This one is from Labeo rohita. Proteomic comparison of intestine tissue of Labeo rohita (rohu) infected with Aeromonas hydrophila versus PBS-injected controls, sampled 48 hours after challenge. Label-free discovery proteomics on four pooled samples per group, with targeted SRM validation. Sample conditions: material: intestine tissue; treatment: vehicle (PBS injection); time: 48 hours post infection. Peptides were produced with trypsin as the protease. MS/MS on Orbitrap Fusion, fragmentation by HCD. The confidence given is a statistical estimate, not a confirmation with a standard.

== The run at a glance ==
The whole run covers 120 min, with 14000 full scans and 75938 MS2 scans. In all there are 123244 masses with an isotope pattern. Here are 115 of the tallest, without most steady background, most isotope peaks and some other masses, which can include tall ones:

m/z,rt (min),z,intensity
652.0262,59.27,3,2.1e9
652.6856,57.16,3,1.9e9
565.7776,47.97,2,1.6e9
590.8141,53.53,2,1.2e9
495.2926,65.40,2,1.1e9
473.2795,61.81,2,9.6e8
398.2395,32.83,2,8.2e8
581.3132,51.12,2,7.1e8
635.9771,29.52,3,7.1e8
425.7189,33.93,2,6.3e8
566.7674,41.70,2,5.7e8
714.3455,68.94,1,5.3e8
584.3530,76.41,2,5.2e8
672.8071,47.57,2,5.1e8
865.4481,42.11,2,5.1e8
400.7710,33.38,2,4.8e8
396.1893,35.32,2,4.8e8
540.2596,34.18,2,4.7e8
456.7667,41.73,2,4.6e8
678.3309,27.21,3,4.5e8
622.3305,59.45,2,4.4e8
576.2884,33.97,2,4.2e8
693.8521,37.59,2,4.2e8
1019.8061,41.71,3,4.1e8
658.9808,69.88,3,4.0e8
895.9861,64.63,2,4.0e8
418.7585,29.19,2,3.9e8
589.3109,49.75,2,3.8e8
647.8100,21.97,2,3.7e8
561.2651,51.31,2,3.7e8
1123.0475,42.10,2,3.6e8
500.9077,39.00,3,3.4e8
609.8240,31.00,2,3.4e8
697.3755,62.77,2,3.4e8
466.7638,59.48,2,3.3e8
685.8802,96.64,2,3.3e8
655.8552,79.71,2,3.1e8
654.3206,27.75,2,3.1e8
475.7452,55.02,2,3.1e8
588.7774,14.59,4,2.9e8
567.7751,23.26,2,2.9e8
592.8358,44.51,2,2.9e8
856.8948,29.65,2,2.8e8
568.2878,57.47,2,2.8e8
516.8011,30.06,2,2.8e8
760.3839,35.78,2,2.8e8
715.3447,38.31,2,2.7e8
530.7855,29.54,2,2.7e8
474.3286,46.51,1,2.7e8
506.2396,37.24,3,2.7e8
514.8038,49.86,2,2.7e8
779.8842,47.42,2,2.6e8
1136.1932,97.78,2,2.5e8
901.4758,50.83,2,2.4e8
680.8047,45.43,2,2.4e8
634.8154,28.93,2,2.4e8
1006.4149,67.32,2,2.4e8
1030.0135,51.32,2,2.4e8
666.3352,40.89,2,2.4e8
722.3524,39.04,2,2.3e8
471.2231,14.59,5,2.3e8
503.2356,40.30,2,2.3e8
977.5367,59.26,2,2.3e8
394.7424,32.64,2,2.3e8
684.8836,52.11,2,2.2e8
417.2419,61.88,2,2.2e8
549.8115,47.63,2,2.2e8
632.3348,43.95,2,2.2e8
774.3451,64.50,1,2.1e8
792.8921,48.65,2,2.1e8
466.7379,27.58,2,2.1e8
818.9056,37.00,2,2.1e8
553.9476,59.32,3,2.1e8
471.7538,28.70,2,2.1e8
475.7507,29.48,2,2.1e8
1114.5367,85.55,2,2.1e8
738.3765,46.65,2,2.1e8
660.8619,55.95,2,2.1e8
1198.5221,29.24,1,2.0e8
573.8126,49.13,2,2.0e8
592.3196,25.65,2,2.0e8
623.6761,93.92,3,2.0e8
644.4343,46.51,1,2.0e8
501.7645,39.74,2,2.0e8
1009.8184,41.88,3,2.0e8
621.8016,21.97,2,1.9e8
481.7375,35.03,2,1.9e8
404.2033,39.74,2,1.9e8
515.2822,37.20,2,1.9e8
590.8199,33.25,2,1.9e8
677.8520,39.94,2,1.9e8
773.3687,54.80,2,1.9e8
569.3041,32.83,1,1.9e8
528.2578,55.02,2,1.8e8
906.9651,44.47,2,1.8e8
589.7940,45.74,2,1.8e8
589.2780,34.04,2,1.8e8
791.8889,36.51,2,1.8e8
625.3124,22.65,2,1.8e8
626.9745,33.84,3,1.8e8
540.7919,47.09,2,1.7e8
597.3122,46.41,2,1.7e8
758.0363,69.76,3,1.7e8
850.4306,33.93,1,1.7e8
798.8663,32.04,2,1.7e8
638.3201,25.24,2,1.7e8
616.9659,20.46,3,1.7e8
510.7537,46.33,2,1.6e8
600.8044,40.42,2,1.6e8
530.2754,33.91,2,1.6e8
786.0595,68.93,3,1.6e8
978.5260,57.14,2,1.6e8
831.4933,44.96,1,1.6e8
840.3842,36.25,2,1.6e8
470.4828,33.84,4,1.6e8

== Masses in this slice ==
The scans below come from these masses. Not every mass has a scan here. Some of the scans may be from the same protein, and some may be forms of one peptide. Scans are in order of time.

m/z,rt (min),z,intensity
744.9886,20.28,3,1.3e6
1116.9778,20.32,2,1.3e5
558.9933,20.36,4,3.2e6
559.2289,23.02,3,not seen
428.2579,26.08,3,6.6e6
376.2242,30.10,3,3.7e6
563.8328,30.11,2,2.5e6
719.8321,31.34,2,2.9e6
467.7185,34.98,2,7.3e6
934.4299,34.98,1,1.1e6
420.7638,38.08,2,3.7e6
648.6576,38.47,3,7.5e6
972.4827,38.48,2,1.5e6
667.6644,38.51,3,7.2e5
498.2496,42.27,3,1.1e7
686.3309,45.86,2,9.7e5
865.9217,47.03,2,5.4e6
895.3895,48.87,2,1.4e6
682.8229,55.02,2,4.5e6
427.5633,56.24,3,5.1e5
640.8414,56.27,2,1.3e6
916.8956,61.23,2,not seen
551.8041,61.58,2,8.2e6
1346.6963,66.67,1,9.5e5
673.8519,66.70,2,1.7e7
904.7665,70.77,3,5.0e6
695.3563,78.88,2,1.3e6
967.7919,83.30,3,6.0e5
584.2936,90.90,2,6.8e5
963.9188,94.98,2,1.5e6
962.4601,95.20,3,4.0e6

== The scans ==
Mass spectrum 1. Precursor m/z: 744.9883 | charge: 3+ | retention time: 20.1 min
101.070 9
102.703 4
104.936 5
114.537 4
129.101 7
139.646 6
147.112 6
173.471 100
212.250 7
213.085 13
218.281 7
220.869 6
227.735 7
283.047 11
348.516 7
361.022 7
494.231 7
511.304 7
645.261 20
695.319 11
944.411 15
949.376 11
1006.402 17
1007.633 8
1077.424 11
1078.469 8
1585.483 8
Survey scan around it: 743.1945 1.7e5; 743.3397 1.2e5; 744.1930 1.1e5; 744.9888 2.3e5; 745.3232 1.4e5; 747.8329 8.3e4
Peak labels: 101.070: Q immonium, 129.101: y1-H2O, 147.112: y1, 494.231: y4, 645.261: y12++, 944.411: b8, 949.376: y8, 1006.402: y9, 1077.424: y10
Candidates: {"ATQEKEEQPDAGGC(cam)THMSEK": "90%"}
Protein: Fibrinogen beta chain (H4Q32_005524, A0ABQ8N0V5)

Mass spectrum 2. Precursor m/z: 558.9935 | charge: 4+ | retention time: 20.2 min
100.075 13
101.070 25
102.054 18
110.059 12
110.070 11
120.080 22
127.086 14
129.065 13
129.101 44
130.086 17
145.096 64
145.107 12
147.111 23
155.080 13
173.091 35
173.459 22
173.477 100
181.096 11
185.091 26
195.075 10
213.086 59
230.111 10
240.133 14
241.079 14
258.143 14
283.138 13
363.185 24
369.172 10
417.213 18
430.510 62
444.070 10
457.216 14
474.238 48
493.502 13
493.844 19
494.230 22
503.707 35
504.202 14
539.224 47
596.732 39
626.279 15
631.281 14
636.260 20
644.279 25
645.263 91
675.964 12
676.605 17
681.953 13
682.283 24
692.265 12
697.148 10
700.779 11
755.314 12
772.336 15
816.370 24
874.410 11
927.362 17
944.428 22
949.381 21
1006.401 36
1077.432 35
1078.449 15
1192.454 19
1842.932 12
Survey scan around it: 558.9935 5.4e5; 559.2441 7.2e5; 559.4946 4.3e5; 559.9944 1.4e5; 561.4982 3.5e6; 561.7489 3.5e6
Same neutral mass as scan 1, at another charge and at about the same time. The peaks in common include scan 1's b8, y1, y4, y8, y9, y10 and y12++.
Peak labels: 101.070: Q immonium, 102.054: E immonium, 110.070: H immonium, 129.065: int AG, 129.101: y1-H2O, 130.086: y1-NH3, 145.096: a2, 147.111: y1, 155.080: b2-H2O, 173.091: b2, 185.091: int PD-CO, 213.086: int PD, 230.111: int TQ, 258.143: y2-H2O, 283.138: b3-H2O, 363.185: y3, 430.510: y12+++, 494.230: y4, 503.707: y9++, 539.224: y10++, 596.732: y11++, 631.281: y5, 636.260: y12-H2O++, 645.263: y12++, 700.779: y13-NH3++, 816.370: b7, 927.362: b17-NH3++, 944.428: b8, 949.381: y8, 1006.401: y9, 1077.432: y10, 1192.454: y11
Candidates: {"ATQEKEEQPDAGGC(cam)THMSEK": "99%"}
Protein: Fibrinogen beta chain (H4Q32_005524, A0ABQ8N0V5)

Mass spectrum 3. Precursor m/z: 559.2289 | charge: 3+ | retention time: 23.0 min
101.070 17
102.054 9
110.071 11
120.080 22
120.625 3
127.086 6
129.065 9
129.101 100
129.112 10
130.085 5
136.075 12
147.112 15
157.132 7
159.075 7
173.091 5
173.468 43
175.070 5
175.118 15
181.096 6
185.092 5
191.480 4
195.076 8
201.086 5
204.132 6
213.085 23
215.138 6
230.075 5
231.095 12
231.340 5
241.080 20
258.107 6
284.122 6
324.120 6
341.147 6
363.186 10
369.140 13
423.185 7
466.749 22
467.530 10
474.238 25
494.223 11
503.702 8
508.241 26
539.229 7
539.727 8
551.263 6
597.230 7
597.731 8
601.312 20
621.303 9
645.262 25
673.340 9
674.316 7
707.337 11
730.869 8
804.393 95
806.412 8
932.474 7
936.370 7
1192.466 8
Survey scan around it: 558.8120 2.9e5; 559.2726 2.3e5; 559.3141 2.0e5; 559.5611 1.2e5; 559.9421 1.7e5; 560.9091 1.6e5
Relative to scan 1, this peptide measures about 557.28 Da lighter. Recurring here: scan 1's y1, y4 and y12++.
Peak labels: 101.070: Q immonium, 102.054: a1, 110.071: H immonium, 129.101: y1-H2O, 130.085: y1-NH3, 147.112: y1, 173.091: y3-H2O++, 231.095: a2, 241.080: b2-H2O, 363.186: y3, 369.140: b3-H2O, 494.223: y4, 503.702: y9++, 539.229: y10++, 539.727: y10++ M+1, 645.262: y12++, 1192.466: y11
Candidates: {"EEQPDAGGC(cam)THMSEK": "98%"}
Protein: Fibrinogen beta chain (H4Q32_005524, A0ABQ8N0V5)

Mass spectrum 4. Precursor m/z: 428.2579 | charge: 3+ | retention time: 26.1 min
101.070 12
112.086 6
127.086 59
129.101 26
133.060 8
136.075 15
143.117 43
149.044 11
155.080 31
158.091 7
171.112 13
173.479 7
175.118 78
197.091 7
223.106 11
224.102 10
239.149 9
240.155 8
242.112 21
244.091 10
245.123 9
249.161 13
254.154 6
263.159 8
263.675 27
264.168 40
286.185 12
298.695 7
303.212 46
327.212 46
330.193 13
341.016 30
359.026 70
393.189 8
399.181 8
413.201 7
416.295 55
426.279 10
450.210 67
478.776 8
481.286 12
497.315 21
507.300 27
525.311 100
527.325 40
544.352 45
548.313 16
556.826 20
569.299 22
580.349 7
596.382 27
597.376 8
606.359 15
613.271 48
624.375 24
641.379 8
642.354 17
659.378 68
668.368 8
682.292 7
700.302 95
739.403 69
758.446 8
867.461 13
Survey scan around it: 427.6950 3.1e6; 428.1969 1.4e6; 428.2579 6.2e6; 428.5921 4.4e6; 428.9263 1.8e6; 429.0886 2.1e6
Peak labels: 101.070: Q immonium, 112.086: R-NH3 immonium, 143.117: a2, 158.091: y1-NH3, 171.112: b2, 175.118: y1, 244.091: int DQ, 254.154: b5-H2O++, 263.159: b5++, 264.168: y4-NH3++, 286.185: y2-NH3, 303.212: y2, 327.212: b3, 330.193: y5++, 413.201: int PTVD, 416.295: y3, 478.776: y8++, 497.315: a5, 507.300: b5-H2O, 525.311: b5, 527.325: y4-NH3, 544.352: y4, 548.313: y9-NH3++, 556.826: y9++, 596.382: a6, 606.359: y10++, 624.375: b6, 642.354: y5-NH3, 659.378: y5, 739.403: b7, 758.446: y6, 867.461: b8
Candidates: {"AVRPTVDQLKR": "99%"}
Protein: Fibrinogen beta chain (H4Q32_005524, A0ABQ8N0V5)
Probable co-eluting peptide: GPSYGMSR, 2+, precursor 427.69. Ions: 155.080: b2, 242.112: b3, 393.189: y3, 450.210: y4, 613.271: y5, 700.302: y6

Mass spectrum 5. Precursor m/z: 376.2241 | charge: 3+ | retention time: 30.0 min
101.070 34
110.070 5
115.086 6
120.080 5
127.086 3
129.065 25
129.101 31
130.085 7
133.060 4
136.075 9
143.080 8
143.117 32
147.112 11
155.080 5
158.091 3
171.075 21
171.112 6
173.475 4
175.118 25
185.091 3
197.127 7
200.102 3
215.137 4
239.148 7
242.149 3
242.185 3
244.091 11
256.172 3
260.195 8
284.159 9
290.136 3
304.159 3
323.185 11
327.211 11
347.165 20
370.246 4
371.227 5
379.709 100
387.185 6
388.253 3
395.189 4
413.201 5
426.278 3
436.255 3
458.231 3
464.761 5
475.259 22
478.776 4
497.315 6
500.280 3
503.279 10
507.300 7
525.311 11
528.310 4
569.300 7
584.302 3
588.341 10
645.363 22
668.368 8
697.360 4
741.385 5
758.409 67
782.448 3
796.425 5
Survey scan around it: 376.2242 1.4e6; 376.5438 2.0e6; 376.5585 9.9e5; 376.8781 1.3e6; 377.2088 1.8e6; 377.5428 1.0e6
Relative to scan 4, this peptide measures about 156.10 Da lighter. The peaks in common include scan 4's b2, b3 and b5. Shifted by that mass, divided by the ion's charge: that scan's y2 to 147.112 (y1 here), y3 to 260.195 (y2 here), y4 to 388.253 (y3 here), y5 to 503.279 (y4 here), y9++ to 478.776 (y8++ here).
Peak labels: 101.070: Q immonium, 129.101: y1-H2O, 130.085: y1-NH3, 143.117: a2, 147.112: y1, 171.112: b2, 242.185: y2-H2O, 260.195: y2, 327.211: b3, 371.227: y3-NH3, 388.253: y3, 478.776: y8++, 497.315: a5, 503.279: y4, 507.300: b5-H2O, 525.311: b5, 528.310: y9++
Candidates: {"AVRPTVDQLK": "99%"}
Protein: Fibrinogen beta chain (H4Q32_005524, A0ABQ8N0V5)

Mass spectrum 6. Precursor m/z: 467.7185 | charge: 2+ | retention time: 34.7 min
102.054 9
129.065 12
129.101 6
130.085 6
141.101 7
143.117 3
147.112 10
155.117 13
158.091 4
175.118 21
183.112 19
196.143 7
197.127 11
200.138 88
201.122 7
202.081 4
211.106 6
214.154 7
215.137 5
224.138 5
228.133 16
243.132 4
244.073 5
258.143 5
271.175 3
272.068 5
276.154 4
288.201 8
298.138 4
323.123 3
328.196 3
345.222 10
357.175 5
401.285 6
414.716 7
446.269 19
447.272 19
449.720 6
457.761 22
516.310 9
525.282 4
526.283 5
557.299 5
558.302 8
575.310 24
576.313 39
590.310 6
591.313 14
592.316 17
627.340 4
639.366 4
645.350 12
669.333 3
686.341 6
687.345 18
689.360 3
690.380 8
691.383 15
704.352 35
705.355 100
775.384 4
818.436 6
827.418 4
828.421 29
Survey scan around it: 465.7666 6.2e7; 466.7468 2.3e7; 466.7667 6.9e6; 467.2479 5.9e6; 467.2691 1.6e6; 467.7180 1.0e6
Peak labels: 102.054: a1, 158.091: y1-NH3, 175.118: y1, 271.175: y2-NH3, 272.068: b2-H2O, 288.201: y2, 401.285: y3, 516.310: y4, 627.340: y5-H2O, 645.350: y5
Candidates: {"EC(cam)EDIIR": "90%"}
Protein: Fibrinogen beta chain (H4Q32_005524, A0ABQ8N0V5)

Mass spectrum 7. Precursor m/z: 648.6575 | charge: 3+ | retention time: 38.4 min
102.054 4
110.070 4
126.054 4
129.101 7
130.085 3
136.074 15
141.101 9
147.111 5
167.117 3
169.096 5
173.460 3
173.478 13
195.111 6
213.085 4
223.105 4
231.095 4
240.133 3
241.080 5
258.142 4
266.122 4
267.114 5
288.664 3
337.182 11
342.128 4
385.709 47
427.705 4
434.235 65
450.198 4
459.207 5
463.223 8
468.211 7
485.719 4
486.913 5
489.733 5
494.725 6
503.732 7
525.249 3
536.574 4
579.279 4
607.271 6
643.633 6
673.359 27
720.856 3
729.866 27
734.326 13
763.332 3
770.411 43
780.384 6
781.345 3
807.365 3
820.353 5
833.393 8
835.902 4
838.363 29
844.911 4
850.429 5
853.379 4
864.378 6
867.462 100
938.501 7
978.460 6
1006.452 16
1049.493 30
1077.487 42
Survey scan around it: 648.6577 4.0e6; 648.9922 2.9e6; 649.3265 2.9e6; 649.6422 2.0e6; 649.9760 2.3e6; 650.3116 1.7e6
Peak labels: 102.054: E immonium, 136.074: Y immonium, 141.101: int PA-CO, 167.117: int PP-CO, 169.096: int PA, 195.111: int PP, 213.085: int ET-H2O, 231.095: int ET, 240.133: int PAA, 258.142: int ISG, 337.182: y7++, 385.709: y8++, 434.235: y9++, 459.207: b9-H2O++, 463.223: y5, 468.211: b9++, 494.725: b10-H2O++, 503.732: b10++, 673.359: y7, 763.332: b7-H2O, 770.411: y8, 781.345: b7, 820.353: b8-H2O, 833.393: b18-NH3++, 838.363: b8, 850.429: y9-NH3, 867.462: y9, 938.501: y10, 978.460: a10, 1006.452: b10, 1049.493: a11, 1077.487: b11
Candidates: {"GRETYSSGPAAPPPISGGSR": "90%"}
Protein: Fibrinogen beta chain (H4Q32_005524, A0ABQ8N0V5)

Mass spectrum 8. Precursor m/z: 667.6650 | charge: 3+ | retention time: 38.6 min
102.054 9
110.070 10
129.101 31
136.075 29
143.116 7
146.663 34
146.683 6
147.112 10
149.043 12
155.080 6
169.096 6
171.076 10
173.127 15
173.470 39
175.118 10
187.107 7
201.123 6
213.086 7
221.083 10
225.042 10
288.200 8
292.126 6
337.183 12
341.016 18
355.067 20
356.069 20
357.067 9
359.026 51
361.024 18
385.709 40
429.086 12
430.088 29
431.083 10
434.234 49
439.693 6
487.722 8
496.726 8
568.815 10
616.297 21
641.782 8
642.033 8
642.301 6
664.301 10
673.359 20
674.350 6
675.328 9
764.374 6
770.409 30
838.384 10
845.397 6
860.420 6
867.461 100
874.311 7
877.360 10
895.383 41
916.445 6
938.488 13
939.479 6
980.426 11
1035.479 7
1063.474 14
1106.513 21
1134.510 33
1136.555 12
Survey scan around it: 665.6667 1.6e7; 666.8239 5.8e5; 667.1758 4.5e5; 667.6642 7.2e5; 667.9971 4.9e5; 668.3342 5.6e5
Peak labels: none
Candidates: unidentified

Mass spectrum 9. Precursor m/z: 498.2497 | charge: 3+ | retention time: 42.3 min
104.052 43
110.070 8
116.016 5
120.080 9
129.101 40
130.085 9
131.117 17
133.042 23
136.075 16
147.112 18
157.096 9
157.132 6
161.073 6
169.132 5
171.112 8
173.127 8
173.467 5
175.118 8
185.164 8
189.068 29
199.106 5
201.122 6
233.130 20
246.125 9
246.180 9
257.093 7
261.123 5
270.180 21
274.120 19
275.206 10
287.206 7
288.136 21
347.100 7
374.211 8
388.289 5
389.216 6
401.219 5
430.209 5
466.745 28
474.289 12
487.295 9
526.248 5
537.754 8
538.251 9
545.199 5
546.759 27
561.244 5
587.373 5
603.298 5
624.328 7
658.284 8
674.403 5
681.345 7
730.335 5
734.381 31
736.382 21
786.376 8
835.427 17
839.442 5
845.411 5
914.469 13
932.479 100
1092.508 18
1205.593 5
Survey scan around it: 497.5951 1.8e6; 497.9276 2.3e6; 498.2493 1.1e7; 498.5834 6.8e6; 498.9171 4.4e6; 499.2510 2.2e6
Peak labels: 104.052: M immonium, 129.101: y1-H2O, 130.085: y1-NH3, 133.042: C(cam) immonium, 147.112: y1, 157.096: int GV, 161.073: a2, 171.112: int PT-CO, 189.068: b2, 199.106: int PT, 246.125: int LC(cam)-CO, 270.180: int GVL, 274.120: int LC(cam), 275.206: y2, 288.136: b3, 347.100: int GC(cam)E, 388.289: y3, 401.219: b4, 430.209: int GVLC(cam), 466.745: y8++, 537.754: y9-H2O++, 538.251: y9-NH3++, 545.199: int PTGC(cam)E, 546.759: y9++, 561.244: b5, 603.298: y10++, 658.284: int PTGC(cam)EL, 681.345: y12++, 734.381: y6, 835.427: y7, 914.469: y8-H2O, 932.479: y8, 1092.508: y9, 1205.593: y10
Candidates: {"MGVLC(cam)PTGC(cam)ELKK": "99%"}
Protein: Fibrinogen beta chain (H4Q32_005524, A0ABQ8N0V5)

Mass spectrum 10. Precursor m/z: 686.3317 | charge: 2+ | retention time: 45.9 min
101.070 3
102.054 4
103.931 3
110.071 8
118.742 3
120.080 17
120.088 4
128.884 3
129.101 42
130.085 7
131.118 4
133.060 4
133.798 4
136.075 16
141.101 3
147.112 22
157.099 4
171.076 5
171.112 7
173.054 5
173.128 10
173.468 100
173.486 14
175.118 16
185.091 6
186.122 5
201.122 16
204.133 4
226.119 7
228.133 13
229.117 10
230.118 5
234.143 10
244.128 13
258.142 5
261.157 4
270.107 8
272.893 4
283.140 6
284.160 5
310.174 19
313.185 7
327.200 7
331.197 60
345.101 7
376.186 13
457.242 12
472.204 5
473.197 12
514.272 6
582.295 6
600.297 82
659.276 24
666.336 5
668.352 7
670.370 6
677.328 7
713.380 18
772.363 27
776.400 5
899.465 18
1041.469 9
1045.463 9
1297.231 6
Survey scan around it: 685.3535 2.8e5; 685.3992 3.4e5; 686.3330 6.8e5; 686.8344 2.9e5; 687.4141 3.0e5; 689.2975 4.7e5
Peak labels: 129.101: y1-H2O, 130.085: y1-NH3, 147.112: y1, 234.143: y2, 270.107: int PGD, 313.185: y3-H2O, 331.197: y3, 345.101: b3, 473.197: b4, 514.272: y9++, 582.295: y6-H2O, 600.297: y6, 659.276: b5, 677.328: precursor-H2O++, 713.380: y7, 772.363: b6, 899.465: y8, 1041.469: b9
Candidates: {"DNDKWIPGDPSK": "99%"}
Protein: Fibrinogen beta chain (H4Q32_005524, A0ABQ8N0V5)

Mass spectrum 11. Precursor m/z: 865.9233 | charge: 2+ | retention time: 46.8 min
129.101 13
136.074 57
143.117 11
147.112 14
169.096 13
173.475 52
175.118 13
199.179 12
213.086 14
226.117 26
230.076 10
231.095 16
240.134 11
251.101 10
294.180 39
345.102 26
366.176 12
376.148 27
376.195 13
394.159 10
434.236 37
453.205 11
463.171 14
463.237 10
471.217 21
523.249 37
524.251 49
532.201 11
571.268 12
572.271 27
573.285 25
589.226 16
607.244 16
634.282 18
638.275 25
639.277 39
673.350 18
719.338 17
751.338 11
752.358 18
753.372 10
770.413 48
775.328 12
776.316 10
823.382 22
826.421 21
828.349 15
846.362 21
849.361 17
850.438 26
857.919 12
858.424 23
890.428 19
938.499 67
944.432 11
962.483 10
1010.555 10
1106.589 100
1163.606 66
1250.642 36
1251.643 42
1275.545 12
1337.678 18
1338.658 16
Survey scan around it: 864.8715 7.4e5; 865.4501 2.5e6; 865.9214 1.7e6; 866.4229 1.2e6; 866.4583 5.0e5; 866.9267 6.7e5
Compared with scan 7, this peptide measures about 213.12 Da lighter. Recurring here: that scan's y7, y8, y9++ and y10.
Peak labels: 136.074: Y immonium, 169.096: int PA, 175.118: y1, 213.086: b2-H2O, 226.117: int GPA, 231.095: b2, 240.134: int PAA, 251.101: int YS, 376.148: b3-H2O, 376.195: y4, 394.159: b3, 434.236: y9++, 673.350: y7, 770.413: y8, 775.328: b8-H2O, 846.362: b9-H2O, 850.438: y9-NH3, 938.499: y10, 1106.589: y12, 1163.606: y13, 1250.642: y14, 1251.643: y14 M+1, 1337.678: y15
Candidates: {"ETYSSGPAAPPPISGGSR": "99%"}
Protein: Fibrinogen beta chain (H4Q32_005524, A0ABQ8N0V5)

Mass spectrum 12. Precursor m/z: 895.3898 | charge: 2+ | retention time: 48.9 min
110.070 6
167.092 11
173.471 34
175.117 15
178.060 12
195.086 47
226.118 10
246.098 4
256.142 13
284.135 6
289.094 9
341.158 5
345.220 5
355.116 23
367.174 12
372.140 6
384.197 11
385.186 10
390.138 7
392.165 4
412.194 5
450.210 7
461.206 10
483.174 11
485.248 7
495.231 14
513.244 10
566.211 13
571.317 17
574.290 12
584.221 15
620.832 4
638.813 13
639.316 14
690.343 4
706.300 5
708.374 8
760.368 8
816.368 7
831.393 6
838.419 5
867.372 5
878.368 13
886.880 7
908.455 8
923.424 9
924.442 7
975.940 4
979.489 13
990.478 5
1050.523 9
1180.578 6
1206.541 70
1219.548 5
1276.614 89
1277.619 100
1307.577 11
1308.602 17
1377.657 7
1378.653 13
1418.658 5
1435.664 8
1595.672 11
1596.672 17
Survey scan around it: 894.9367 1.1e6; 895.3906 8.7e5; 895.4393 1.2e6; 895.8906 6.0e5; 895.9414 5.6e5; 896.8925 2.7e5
Peak labels: 110.070: H immonium, 167.092: a2, 175.117: y1, 195.086: b2, 355.116: b3, 390.138: int C(cam)QT, 461.206: y4, 483.174: b4, 566.211: b5-H2O, 574.290: y5, 584.221: b5, 760.368: y6, 886.880: precursor-NH3++, 923.424: y7, 1206.541: y10, 1307.577: y11, 1435.664: y12, 1595.672: y13, 1596.672: y13 M+1
Candidates: {"GHC(cam)QTPGEYWLGNDR": "99%"}
Protein: Fibrinogen beta chain (H4Q32_005524, A0ABQ8N0V5)

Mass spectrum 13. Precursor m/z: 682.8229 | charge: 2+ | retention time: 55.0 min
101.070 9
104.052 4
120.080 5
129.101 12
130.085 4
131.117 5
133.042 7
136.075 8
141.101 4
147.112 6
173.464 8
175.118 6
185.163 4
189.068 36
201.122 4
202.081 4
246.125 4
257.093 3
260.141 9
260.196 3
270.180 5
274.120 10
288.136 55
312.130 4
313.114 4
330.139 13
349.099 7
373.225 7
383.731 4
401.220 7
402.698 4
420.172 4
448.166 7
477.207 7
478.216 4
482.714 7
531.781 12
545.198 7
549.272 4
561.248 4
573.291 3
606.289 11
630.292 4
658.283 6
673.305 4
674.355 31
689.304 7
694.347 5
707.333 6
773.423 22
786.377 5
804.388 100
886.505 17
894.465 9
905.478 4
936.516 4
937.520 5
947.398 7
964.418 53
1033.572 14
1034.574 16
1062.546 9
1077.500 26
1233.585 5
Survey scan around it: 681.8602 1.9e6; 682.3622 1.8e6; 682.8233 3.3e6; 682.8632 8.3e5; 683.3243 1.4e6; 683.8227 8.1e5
Against scan 9, the neutral mass is about 128.10 Da lighter. Recurring here: that scan's b2, b3, b4, b5 and y1. Shifted by that mass, divided by the ion's charge: that scan's y3 to 260.196 (y2 here), y6 to 606.289 (y5 here), y7 to 707.333 (y6 here), y8 to 804.388 (y7 here), y8++ to 402.698 (y7++ here).
Peak labels: 104.052: M immonium, 129.101: y1-H2O, 130.085: y1-NH3, 133.042: C(cam) immonium, 147.112: y1, 189.068: b2, 246.125: int LC(cam)-CO, 260.141: a3, 260.196: y2, 270.180: int GVL, 274.120: int LC(cam), 288.136: b3, 373.225: a4, 401.220: b4, 402.698: y7++, 482.714: y8++, 545.198: int PTGC(cam)E, 549.272: y4, 561.248: b5, 606.289: y5, 658.283: int PTGC(cam)EL, 707.333: y6, 786.377: y7-H2O, 804.388: y7, 947.398: y8-NH3, 964.418: y8, 1077.500: y9, 1233.585: y11
Candidates: {"MGVLC(cam)PTGC(cam)ELK": "99%"}
Protein: Fibrinogen beta chain (H4Q32_005524, A0ABQ8N0V5)
Probable co-eluting peptide: NSQFLVGNQLSR, 2+, precursor 681.86. Ions: 175.118: y1, 202.081: b2, 330.139: b3, 477.207: b4, 674.355: y6, 773.423: y7, 886.505: y8, 1033.572: y9

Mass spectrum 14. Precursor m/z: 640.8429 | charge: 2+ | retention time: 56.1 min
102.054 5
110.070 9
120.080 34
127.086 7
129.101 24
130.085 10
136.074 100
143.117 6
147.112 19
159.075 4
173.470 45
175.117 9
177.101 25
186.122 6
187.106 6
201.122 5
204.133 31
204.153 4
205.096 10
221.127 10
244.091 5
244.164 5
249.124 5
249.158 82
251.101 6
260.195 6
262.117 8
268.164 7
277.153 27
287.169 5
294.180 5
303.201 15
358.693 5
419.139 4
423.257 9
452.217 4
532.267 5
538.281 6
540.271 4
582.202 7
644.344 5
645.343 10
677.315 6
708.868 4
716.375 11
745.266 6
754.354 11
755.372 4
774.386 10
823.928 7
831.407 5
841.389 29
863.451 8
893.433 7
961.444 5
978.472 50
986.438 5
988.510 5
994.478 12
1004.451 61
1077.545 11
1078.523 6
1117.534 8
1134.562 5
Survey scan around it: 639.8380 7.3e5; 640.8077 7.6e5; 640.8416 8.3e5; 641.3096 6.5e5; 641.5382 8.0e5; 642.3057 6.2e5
Peak labels: 120.080: F immonium, 129.101: y1-H2O, 130.085: y1-NH3, 147.112: y1, 186.122: y2-H2O, 187.106: y2-NH3, 204.133: y2, 262.117: int GFG, 303.201: y3, 358.693: b7++, 645.343: b6, 716.375: b7, 863.451: b8, 961.444: b9-NH3, 978.472: b9, 1077.545: b10, 1117.534: b11-NH3, 1134.562: b11
Candidates: {"RGFGNIAFDVGK": "99%"}
Protein: Fibrinogen beta chain (H4Q32_005524, A0ABQ8N0V5)

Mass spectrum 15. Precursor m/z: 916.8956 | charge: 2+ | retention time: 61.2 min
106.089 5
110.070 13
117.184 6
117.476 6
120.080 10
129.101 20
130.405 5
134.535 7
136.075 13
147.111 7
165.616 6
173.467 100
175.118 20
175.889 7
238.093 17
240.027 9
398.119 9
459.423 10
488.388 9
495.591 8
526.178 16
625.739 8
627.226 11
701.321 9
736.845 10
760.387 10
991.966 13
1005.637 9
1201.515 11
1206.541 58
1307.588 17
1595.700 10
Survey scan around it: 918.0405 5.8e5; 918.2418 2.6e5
Peak labels: 110.070: H immonium, 136.075: Y immonium, 175.118: y1, 238.093: b2, 398.119: b3, 526.178: b4, 627.226: b5, 1206.541: y10, 1307.588: y11, 1595.700: y13
Candidates: {"(carb)-GHC(cam)QTPGEYWLGNDR": "35%"}
Protein: Fibrinogen beta chain (H4Q32_005524, A0ABQ8N0V5), if the peptide is right

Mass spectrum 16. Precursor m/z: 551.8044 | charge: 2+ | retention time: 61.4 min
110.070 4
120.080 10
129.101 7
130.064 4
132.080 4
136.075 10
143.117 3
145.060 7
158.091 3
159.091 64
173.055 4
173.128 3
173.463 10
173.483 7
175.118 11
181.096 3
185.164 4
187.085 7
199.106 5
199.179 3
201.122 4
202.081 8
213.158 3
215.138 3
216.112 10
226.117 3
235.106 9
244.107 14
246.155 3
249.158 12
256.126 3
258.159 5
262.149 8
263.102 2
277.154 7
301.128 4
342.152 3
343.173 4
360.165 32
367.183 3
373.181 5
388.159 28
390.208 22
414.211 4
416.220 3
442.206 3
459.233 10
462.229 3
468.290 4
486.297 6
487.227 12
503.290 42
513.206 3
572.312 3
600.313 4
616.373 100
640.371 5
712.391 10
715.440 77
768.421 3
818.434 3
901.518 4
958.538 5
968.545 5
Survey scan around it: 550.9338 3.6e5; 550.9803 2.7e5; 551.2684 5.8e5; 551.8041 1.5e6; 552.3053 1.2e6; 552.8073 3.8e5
Peak labels: 145.060: b2, 158.091: y1-NH3, 159.091: W immonium, 175.118: y1, 185.164: int VL-CO, 202.081: b3, 213.158: int VL, 216.112: int GW-CO, 244.107: int GW, 262.149: y2, 301.128: int GGW, 343.173: int GWV, 360.165: a4, 373.181: y3-NH3, 388.159: b4, 390.208: y3, 459.233: a5, 487.227: b5, 503.290: y4, 572.312: a6, 600.313: b6, 616.373: y5, 715.440: y6, 901.518: y7, 958.538: y8
Candidates: {"SGGWVLIQSR": "99%"}
Protein: Fibrinogen beta chain (H4Q32_005524, A0ABQ8N0V5)

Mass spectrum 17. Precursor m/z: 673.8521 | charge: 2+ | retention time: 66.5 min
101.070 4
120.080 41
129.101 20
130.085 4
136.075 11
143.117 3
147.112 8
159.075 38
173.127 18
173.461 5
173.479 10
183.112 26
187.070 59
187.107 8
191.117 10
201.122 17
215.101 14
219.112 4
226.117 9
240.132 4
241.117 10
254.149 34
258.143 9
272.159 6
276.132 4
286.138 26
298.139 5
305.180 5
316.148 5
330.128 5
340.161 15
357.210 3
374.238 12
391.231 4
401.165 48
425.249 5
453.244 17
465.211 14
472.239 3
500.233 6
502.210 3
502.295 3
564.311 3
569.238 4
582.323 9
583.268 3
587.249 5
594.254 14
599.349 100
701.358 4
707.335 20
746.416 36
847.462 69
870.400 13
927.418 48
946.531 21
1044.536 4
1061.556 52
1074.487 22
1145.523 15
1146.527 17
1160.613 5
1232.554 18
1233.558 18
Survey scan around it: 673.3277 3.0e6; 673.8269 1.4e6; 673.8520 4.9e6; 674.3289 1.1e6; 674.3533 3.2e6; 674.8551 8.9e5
Peak labels: 101.070: Q immonium, 120.080: F immonium, 129.101: y1-H2O, 130.085: y1-NH3, 147.112: y1, 159.075: a2, 187.070: b2, 187.107: int VD-CO, 215.101: int VD, 226.117: int PQ, 258.143: a3, 286.138: b3, 298.139: int DVT-H2O, 316.148: int DVT, 340.161: int PQN, 357.210: y3-NH3, 374.238: y3, 401.165: b4, 453.244: int PQNI, 472.239: a5, 500.233: b5, 502.295: y4, 582.323: y5-NH3, 583.268: b6-H2O, 599.349: y5, 746.416: y6, 847.462: y7, 946.531: y8, 1044.536: y9-NH3, 1061.556: y9
Candidates: {"DAVDVTFPQNIK": "99%"}
Protein: Fibrinogen beta chain (H4Q32_005524, A0ABQ8N0V5)
Probable co-eluting peptide: ISAFGYLEC(cam)SAK, 2+, precursor 673.33. Ions: 201.122: b2, 272.159: b3, 305.180: y3, 465.211: y4, 594.254: y5, 707.335: y6, 870.400: y7, 927.418: y8, 1074.487: y9, 1145.523: y10, 1232.554: y11

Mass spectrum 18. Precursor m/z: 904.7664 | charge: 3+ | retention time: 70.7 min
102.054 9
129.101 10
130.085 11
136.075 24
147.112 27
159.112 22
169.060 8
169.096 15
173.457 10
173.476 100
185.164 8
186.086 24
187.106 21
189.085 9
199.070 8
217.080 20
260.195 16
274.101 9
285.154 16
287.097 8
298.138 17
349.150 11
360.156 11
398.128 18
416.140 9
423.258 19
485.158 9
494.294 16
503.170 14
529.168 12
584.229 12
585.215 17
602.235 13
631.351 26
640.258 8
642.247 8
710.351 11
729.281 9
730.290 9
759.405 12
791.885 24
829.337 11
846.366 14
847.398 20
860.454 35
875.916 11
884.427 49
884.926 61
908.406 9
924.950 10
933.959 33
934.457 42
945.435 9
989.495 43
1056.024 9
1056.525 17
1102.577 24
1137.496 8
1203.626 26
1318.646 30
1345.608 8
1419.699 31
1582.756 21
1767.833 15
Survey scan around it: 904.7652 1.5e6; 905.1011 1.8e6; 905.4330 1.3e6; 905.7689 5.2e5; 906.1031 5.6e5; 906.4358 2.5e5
Peak labels: 102.054: E immonium, 129.101: y1-H2O, 130.085: y1-NH3, 136.075: Y immonium, 147.112: y1, 159.112: a2, 169.096: b2-H2O, 186.086: int GQ, 187.106: b2, 189.085: int SE-CO, 199.070: int SE-H2O, 217.080: int SE, 260.195: y2, 274.101: int SEG, 285.154: int VGQ, 287.097: int GND, 298.138: b3-H2O, 349.150: int GQY, 360.156: int DML, 416.140: int EGND, 423.258: y3, 494.294: y4, 584.229: b6-H2O, 585.215: b6-NH3, 602.235: b6, 631.351: y5, 710.351: y12++, 759.405: y6, 791.885: y13++, 829.337: b8-NH3, 846.366: b8, 847.398: y14-NH3++, 860.454: y7, 875.916: y15-NH3++, 884.427: y15++, 884.926: y15++ M+1, 924.950: y16-H2O++, 933.959: y16++, 934.457: y16++ M+1, 945.435: b9, 989.495: y8, 1056.024: y18++, 1056.525: y18++ M+1, 1102.577: y9, 1203.626: y10, 1318.646: y11, 1419.699: y12, 1582.756: y13, 1767.833: y15
Candidates: {"VSEGNDMLVGQYTDTLETQHAYIK": "99%"}
Protein: Fibrinogen beta chain (H4Q32_005524, A0ABQ8N0V5)

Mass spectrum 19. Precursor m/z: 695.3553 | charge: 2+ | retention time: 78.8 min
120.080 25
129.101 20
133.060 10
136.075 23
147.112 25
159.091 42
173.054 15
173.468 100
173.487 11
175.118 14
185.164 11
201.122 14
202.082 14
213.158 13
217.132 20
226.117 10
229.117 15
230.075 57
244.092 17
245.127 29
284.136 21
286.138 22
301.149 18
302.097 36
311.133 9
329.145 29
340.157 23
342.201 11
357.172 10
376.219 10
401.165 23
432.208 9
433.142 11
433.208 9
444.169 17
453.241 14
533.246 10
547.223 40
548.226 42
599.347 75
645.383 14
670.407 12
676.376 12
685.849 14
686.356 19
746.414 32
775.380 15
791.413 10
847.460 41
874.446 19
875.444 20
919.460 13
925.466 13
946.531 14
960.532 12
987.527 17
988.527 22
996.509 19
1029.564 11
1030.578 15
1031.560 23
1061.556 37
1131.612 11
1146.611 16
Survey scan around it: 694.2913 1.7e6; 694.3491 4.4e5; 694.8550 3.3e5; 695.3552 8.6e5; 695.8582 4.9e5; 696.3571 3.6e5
Compared with scan 17, this peptide measures about 43.01 Da heavier. Recurring here: that scan's y1, y5, y6, y7, y8 and y9. Shifted by that mass: that scan's b2 to 230.075, b3 to 329.145, b4 to 444.169.
Peak labels: 120.080: F immonium, 129.101: y1-H2O, 147.112: y1, 202.082: a2, 230.075: b2, 286.138: int AVD, 301.149: a3, 311.133: b3-H2O, 329.145: b3, 340.157: int PQN, 444.169: b4, 453.241: int PQNI, 599.347: y5, 746.414: y6, 847.460: y7, 946.531: y8, 1061.556: y9
Candidates: {"(carb)-DAVDVTFPQNIK": "70%"}
Protein: Fibrinogen beta chain (H4Q32_005524, A0ABQ8N0V5), if the peptide is right

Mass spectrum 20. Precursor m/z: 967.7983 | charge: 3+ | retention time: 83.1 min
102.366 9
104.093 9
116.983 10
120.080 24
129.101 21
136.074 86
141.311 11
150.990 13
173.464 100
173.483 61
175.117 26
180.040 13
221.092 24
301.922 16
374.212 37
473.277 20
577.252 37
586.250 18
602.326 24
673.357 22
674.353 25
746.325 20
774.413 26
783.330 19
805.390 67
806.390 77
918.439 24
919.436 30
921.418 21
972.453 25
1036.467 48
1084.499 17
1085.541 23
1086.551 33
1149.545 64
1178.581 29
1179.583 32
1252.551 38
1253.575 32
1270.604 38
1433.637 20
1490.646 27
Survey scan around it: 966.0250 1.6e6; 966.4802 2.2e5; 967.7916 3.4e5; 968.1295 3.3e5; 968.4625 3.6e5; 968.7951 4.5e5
Peak labels: 136.074: Y immonium, 175.117: y1, 374.212: y3, 473.277: y4, 577.252: b11-H2O++, 586.250: b11++, 602.326: y5, 673.357: y6, 774.413: y7, 1036.467: y9, 1084.499: b10, 1149.545: y10, 1252.551: b12-H2O, 1253.575: b12-NH3, 1270.604: b12, 1433.637: b13, 1490.646: b14
Candidates: {"SVDELTHSTNSVYGYVLDM(ox)TAEVAQR": "90%"}
Protein: Fibrinogen beta chain (H4Q32_005524, A0ABQ8N0V5)

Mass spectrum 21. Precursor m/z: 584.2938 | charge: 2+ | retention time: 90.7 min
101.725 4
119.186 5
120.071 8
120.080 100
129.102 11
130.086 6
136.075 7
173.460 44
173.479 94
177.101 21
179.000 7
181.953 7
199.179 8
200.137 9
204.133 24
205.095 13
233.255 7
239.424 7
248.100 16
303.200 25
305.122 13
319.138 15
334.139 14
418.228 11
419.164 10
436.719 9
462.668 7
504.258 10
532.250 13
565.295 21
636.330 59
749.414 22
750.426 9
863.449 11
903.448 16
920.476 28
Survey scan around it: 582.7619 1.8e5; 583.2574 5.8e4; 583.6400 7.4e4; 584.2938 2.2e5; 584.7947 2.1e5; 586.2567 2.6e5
Against scan 14, the neutral mass is about 113.10 Da lighter. Shared peaks include that scan's y2 and y3. Moved by the same mass: that scan's b6 to 532.250 (b5 here).
Peak labels: 120.080: F immonium, 129.102: y1-H2O, 130.086: y1-NH3, 177.101: int FG-CO, 204.133: y2, 205.095: int FG, 248.100: b2, 303.200: y3, 305.122: b3, 319.138: int FGN, 334.139: int AFD, 418.228: y4, 419.164: b4, 532.250: b5, 565.295: y5, 636.330: y6, 749.414: y7, 863.449: y8, 903.448: y9-NH3, 920.476: y9
Candidates: {"(carb)-GFGNIAFDVGK": "85%"}
Protein: Fibrinogen beta chain (H4Q32_005524, A0ABQ8N0V5)

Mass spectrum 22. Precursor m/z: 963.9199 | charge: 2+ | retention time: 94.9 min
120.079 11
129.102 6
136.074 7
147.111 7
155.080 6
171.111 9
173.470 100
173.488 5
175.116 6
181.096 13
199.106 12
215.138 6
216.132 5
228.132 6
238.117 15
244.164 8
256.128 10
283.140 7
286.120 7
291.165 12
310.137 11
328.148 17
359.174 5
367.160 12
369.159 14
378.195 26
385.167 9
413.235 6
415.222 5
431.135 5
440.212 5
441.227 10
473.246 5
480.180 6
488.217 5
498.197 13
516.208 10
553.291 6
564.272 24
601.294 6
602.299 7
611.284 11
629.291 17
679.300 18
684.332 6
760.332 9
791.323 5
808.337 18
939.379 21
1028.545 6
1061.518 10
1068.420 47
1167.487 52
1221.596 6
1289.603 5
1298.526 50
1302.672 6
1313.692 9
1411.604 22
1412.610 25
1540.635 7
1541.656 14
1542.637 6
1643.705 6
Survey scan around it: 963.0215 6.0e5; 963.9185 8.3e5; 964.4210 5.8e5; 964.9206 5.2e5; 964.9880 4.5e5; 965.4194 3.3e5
Peak labels: 129.102: y1-H2O, 147.111: y1, 155.080: int GP, 171.111: int PT-CO, 181.096: int PT-H2O, 199.106: int PT, 216.132: y2-H2O, 238.117: int GPT-H2O, 256.128: int GPT, 286.120: b3, 291.165: y3, 310.137: int PTE-H2O, 328.148: int PTE, 369.159: b4-H2O, 378.195: y4, 385.167: int GPTE, 441.227: int PTEL, 498.197: b5-H2O, 516.208: b5, 564.272: y5, 601.294: a6, 611.284: b6-H2O, 629.291: b6, 679.300: y6, 760.332: b7, 808.337: y7, 939.379: y8, 1068.420: y9, 1167.487: y10, 1298.526: y11, 1411.604: y12, 1412.610: y12 M+1
Candidates: {"MGPTELMVEMEDWSGSK": "99%"}
Protein: Fibrinogen beta chain (H4Q32_005524, A0ABQ8N0V5)

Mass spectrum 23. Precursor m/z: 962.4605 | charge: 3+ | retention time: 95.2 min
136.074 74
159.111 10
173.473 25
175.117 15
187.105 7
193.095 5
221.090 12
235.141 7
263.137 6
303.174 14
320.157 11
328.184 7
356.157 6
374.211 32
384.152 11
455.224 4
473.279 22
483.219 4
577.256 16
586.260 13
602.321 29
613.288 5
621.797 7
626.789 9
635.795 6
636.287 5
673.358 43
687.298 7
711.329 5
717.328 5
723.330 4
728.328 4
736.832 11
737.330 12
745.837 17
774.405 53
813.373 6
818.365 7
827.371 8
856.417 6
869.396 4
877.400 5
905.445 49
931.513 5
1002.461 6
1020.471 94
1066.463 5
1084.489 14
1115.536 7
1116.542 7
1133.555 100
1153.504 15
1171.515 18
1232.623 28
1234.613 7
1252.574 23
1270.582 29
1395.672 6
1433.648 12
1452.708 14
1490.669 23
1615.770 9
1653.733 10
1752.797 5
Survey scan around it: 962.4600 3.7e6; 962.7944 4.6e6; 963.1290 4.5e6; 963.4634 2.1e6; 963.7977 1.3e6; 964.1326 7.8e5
Against scan 20, the neutral mass is about 16.01 Da lighter. Recurring here: scan 20's b13, b14, y1, y3, y4, y5, y6 and y7. Shifted by that mass: that scan's y9 to 1020.471, y10 to 1133.555.
Peak labels: 136.074: Y immonium, 159.111: a2, 175.117: y1, 187.105: b2, 193.095: int YG-CO, 221.090: int YG, 235.141: int VY-CO, 263.137: int VY, 303.174: y2, 320.157: int VYG, 328.184: int VLD, 374.211: y3, 384.152: int YGY, 473.279: y4, 483.219: int VYGY, 577.256: b11-H2O++, 586.260: b11++, 602.321: y5, 626.789: b12-H2O++, 635.795: b12++, 673.358: y6, 717.328: b13++, 736.832: b14-H2O++, 737.330: b14-NH3++, 745.837: b14++, 774.405: y7, 818.365: b15-H2O++, 827.371: b15++, 869.396: b8, 905.445: y8, 1002.461: y9-H2O, 1020.471: y9, 1066.463: b10-H2O, 1084.489: b10, 1115.536: y10-H2O, 1116.542: y10-NH3, 1133.555: y10, 1153.504: b11-H2O, 1171.515: b11, 1232.623: y11, 1252.574: b12-H2O, 1270.582: b12, 1395.672: y12, 1433.648: b13, 1452.708: y13, 1490.669: b14, 1615.770: y14, 1653.733: b15, 1752.797: b16
Candidates: {"SVDELTHSTNSVYGYVLDMTAEVAQR": "99%"}
Protein: Fibrinogen beta chain (H4Q32_005524, A0ABQ8N0V5)

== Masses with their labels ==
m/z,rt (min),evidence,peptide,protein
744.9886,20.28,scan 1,ATQEKEEQPDAGGC(cam)THMSEK,Fibrinogen beta chain (A0ABQ8N0V5)
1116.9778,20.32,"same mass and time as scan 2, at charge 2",ATQEKEEQPDAGGC(cam)THMSEK,Fibrinogen beta chain (A0ABQ8N0V5)
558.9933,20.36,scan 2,ATQEKEEQPDAGGC(cam)THMSEK,Fibrinogen beta chain (A0ABQ8N0V5)
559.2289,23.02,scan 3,EEQPDAGGC(cam)THMSEK,Fibrinogen beta chain (A0ABQ8N0V5)
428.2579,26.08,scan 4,AVRPTVDQLKR,Fibrinogen beta chain (A0ABQ8N0V5)
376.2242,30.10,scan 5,AVRPTVDQLK,Fibrinogen beta chain (A0ABQ8N0V5)
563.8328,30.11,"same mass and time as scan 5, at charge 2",AVRPTVDQLK,Fibrinogen beta chain (A0ABQ8N0V5)
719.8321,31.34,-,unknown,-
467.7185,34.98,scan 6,EC(cam)EDIIR,Fibrinogen beta chain (A0ABQ8N0V5)
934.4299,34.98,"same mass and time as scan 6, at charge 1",EC(cam)EDIIR,Fibrinogen beta chain (A0ABQ8N0V5)
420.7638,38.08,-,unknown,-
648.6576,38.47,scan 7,GRETYSSGPAAPPPISGGSR,Fibrinogen beta chain (A0ABQ8N0V5)
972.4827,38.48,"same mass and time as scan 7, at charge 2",GRETYSSGPAAPPPISGGSR,Fibrinogen beta chain (A0ABQ8N0V5)
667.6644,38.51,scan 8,unknown,-
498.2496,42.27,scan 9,MGVLC(cam)PTGC(cam)ELKK,Fibrinogen beta chain (A0ABQ8N0V5)
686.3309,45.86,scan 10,DNDKWIPGDPSK,Fibrinogen beta chain (A0ABQ8N0V5)
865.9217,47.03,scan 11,ETYSSGPAAPPPISGGSR,Fibrinogen beta chain (A0ABQ8N0V5)
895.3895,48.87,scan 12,GHC(cam)QTPGEYWLGNDR,Fibrinogen beta chain (A0ABQ8N0V5)
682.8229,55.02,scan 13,MGVLC(cam)PTGC(cam)ELK,Fibrinogen beta chain (A0ABQ8N0V5)
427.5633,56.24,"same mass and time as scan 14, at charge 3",RGFGNIAFDVGK,Fibrinogen beta chain (A0ABQ8N0V5)
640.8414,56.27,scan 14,RGFGNIAFDVGK,Fibrinogen beta chain (A0ABQ8N0V5)
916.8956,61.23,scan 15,(carb)-GHC(cam)QTPGEYWLGNDR (only a guess),"Fibrinogen beta chain (A0ABQ8N0V5), if the peptide is right"
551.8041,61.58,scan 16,SGGWVLIQSR,Fibrinogen beta chain (A0ABQ8N0V5)
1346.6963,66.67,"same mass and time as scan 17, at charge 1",DAVDVTFPQNIK,Fibrinogen beta chain (A0ABQ8N0V5)
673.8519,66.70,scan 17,DAVDVTFPQNIK,Fibrinogen beta chain (A0ABQ8N0V5)
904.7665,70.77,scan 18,VSEGNDMLVGQYTDTLETQHAYIK,Fibrinogen beta chain (A0ABQ8N0V5)
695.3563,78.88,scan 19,(carb)-DAVDVTFPQNIK (uncertain),"Fibrinogen beta chain (A0ABQ8N0V5), if the peptide is right"
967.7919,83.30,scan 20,SVDELTHSTNSVYGYVLDM(ox)TAEVAQR,Fibrinogen beta chain (A0ABQ8N0V5)
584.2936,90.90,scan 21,(carb)-GFGNIAFDVGK,Fibrinogen beta chain (A0ABQ8N0V5)
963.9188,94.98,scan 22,MGPTELMVEMEDWSGSK,Fibrinogen beta chain (A0ABQ8N0V5)
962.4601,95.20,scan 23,SVDELTHSTNSVYGYVLDMTAEVAQR,Fibrinogen beta chain (A0ABQ8N0V5)

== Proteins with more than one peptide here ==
- Scans 1, 2, 3, 4, 5, 6, 7, 9, 10, 11, 12, 13, 14, 16, 17, 18, 20, 21, 22 and 23: 18 peptides of Fibrinogen beta chain (H4Q32_005524, A0ABQ8N0V5). These scans cover residues 42-61, 74-106, 114-150, 153-188, 232-238, 268-277, 293-319, 326-342 and 402-413 of its 481 residues. Scans 15 and 19 may belong here too.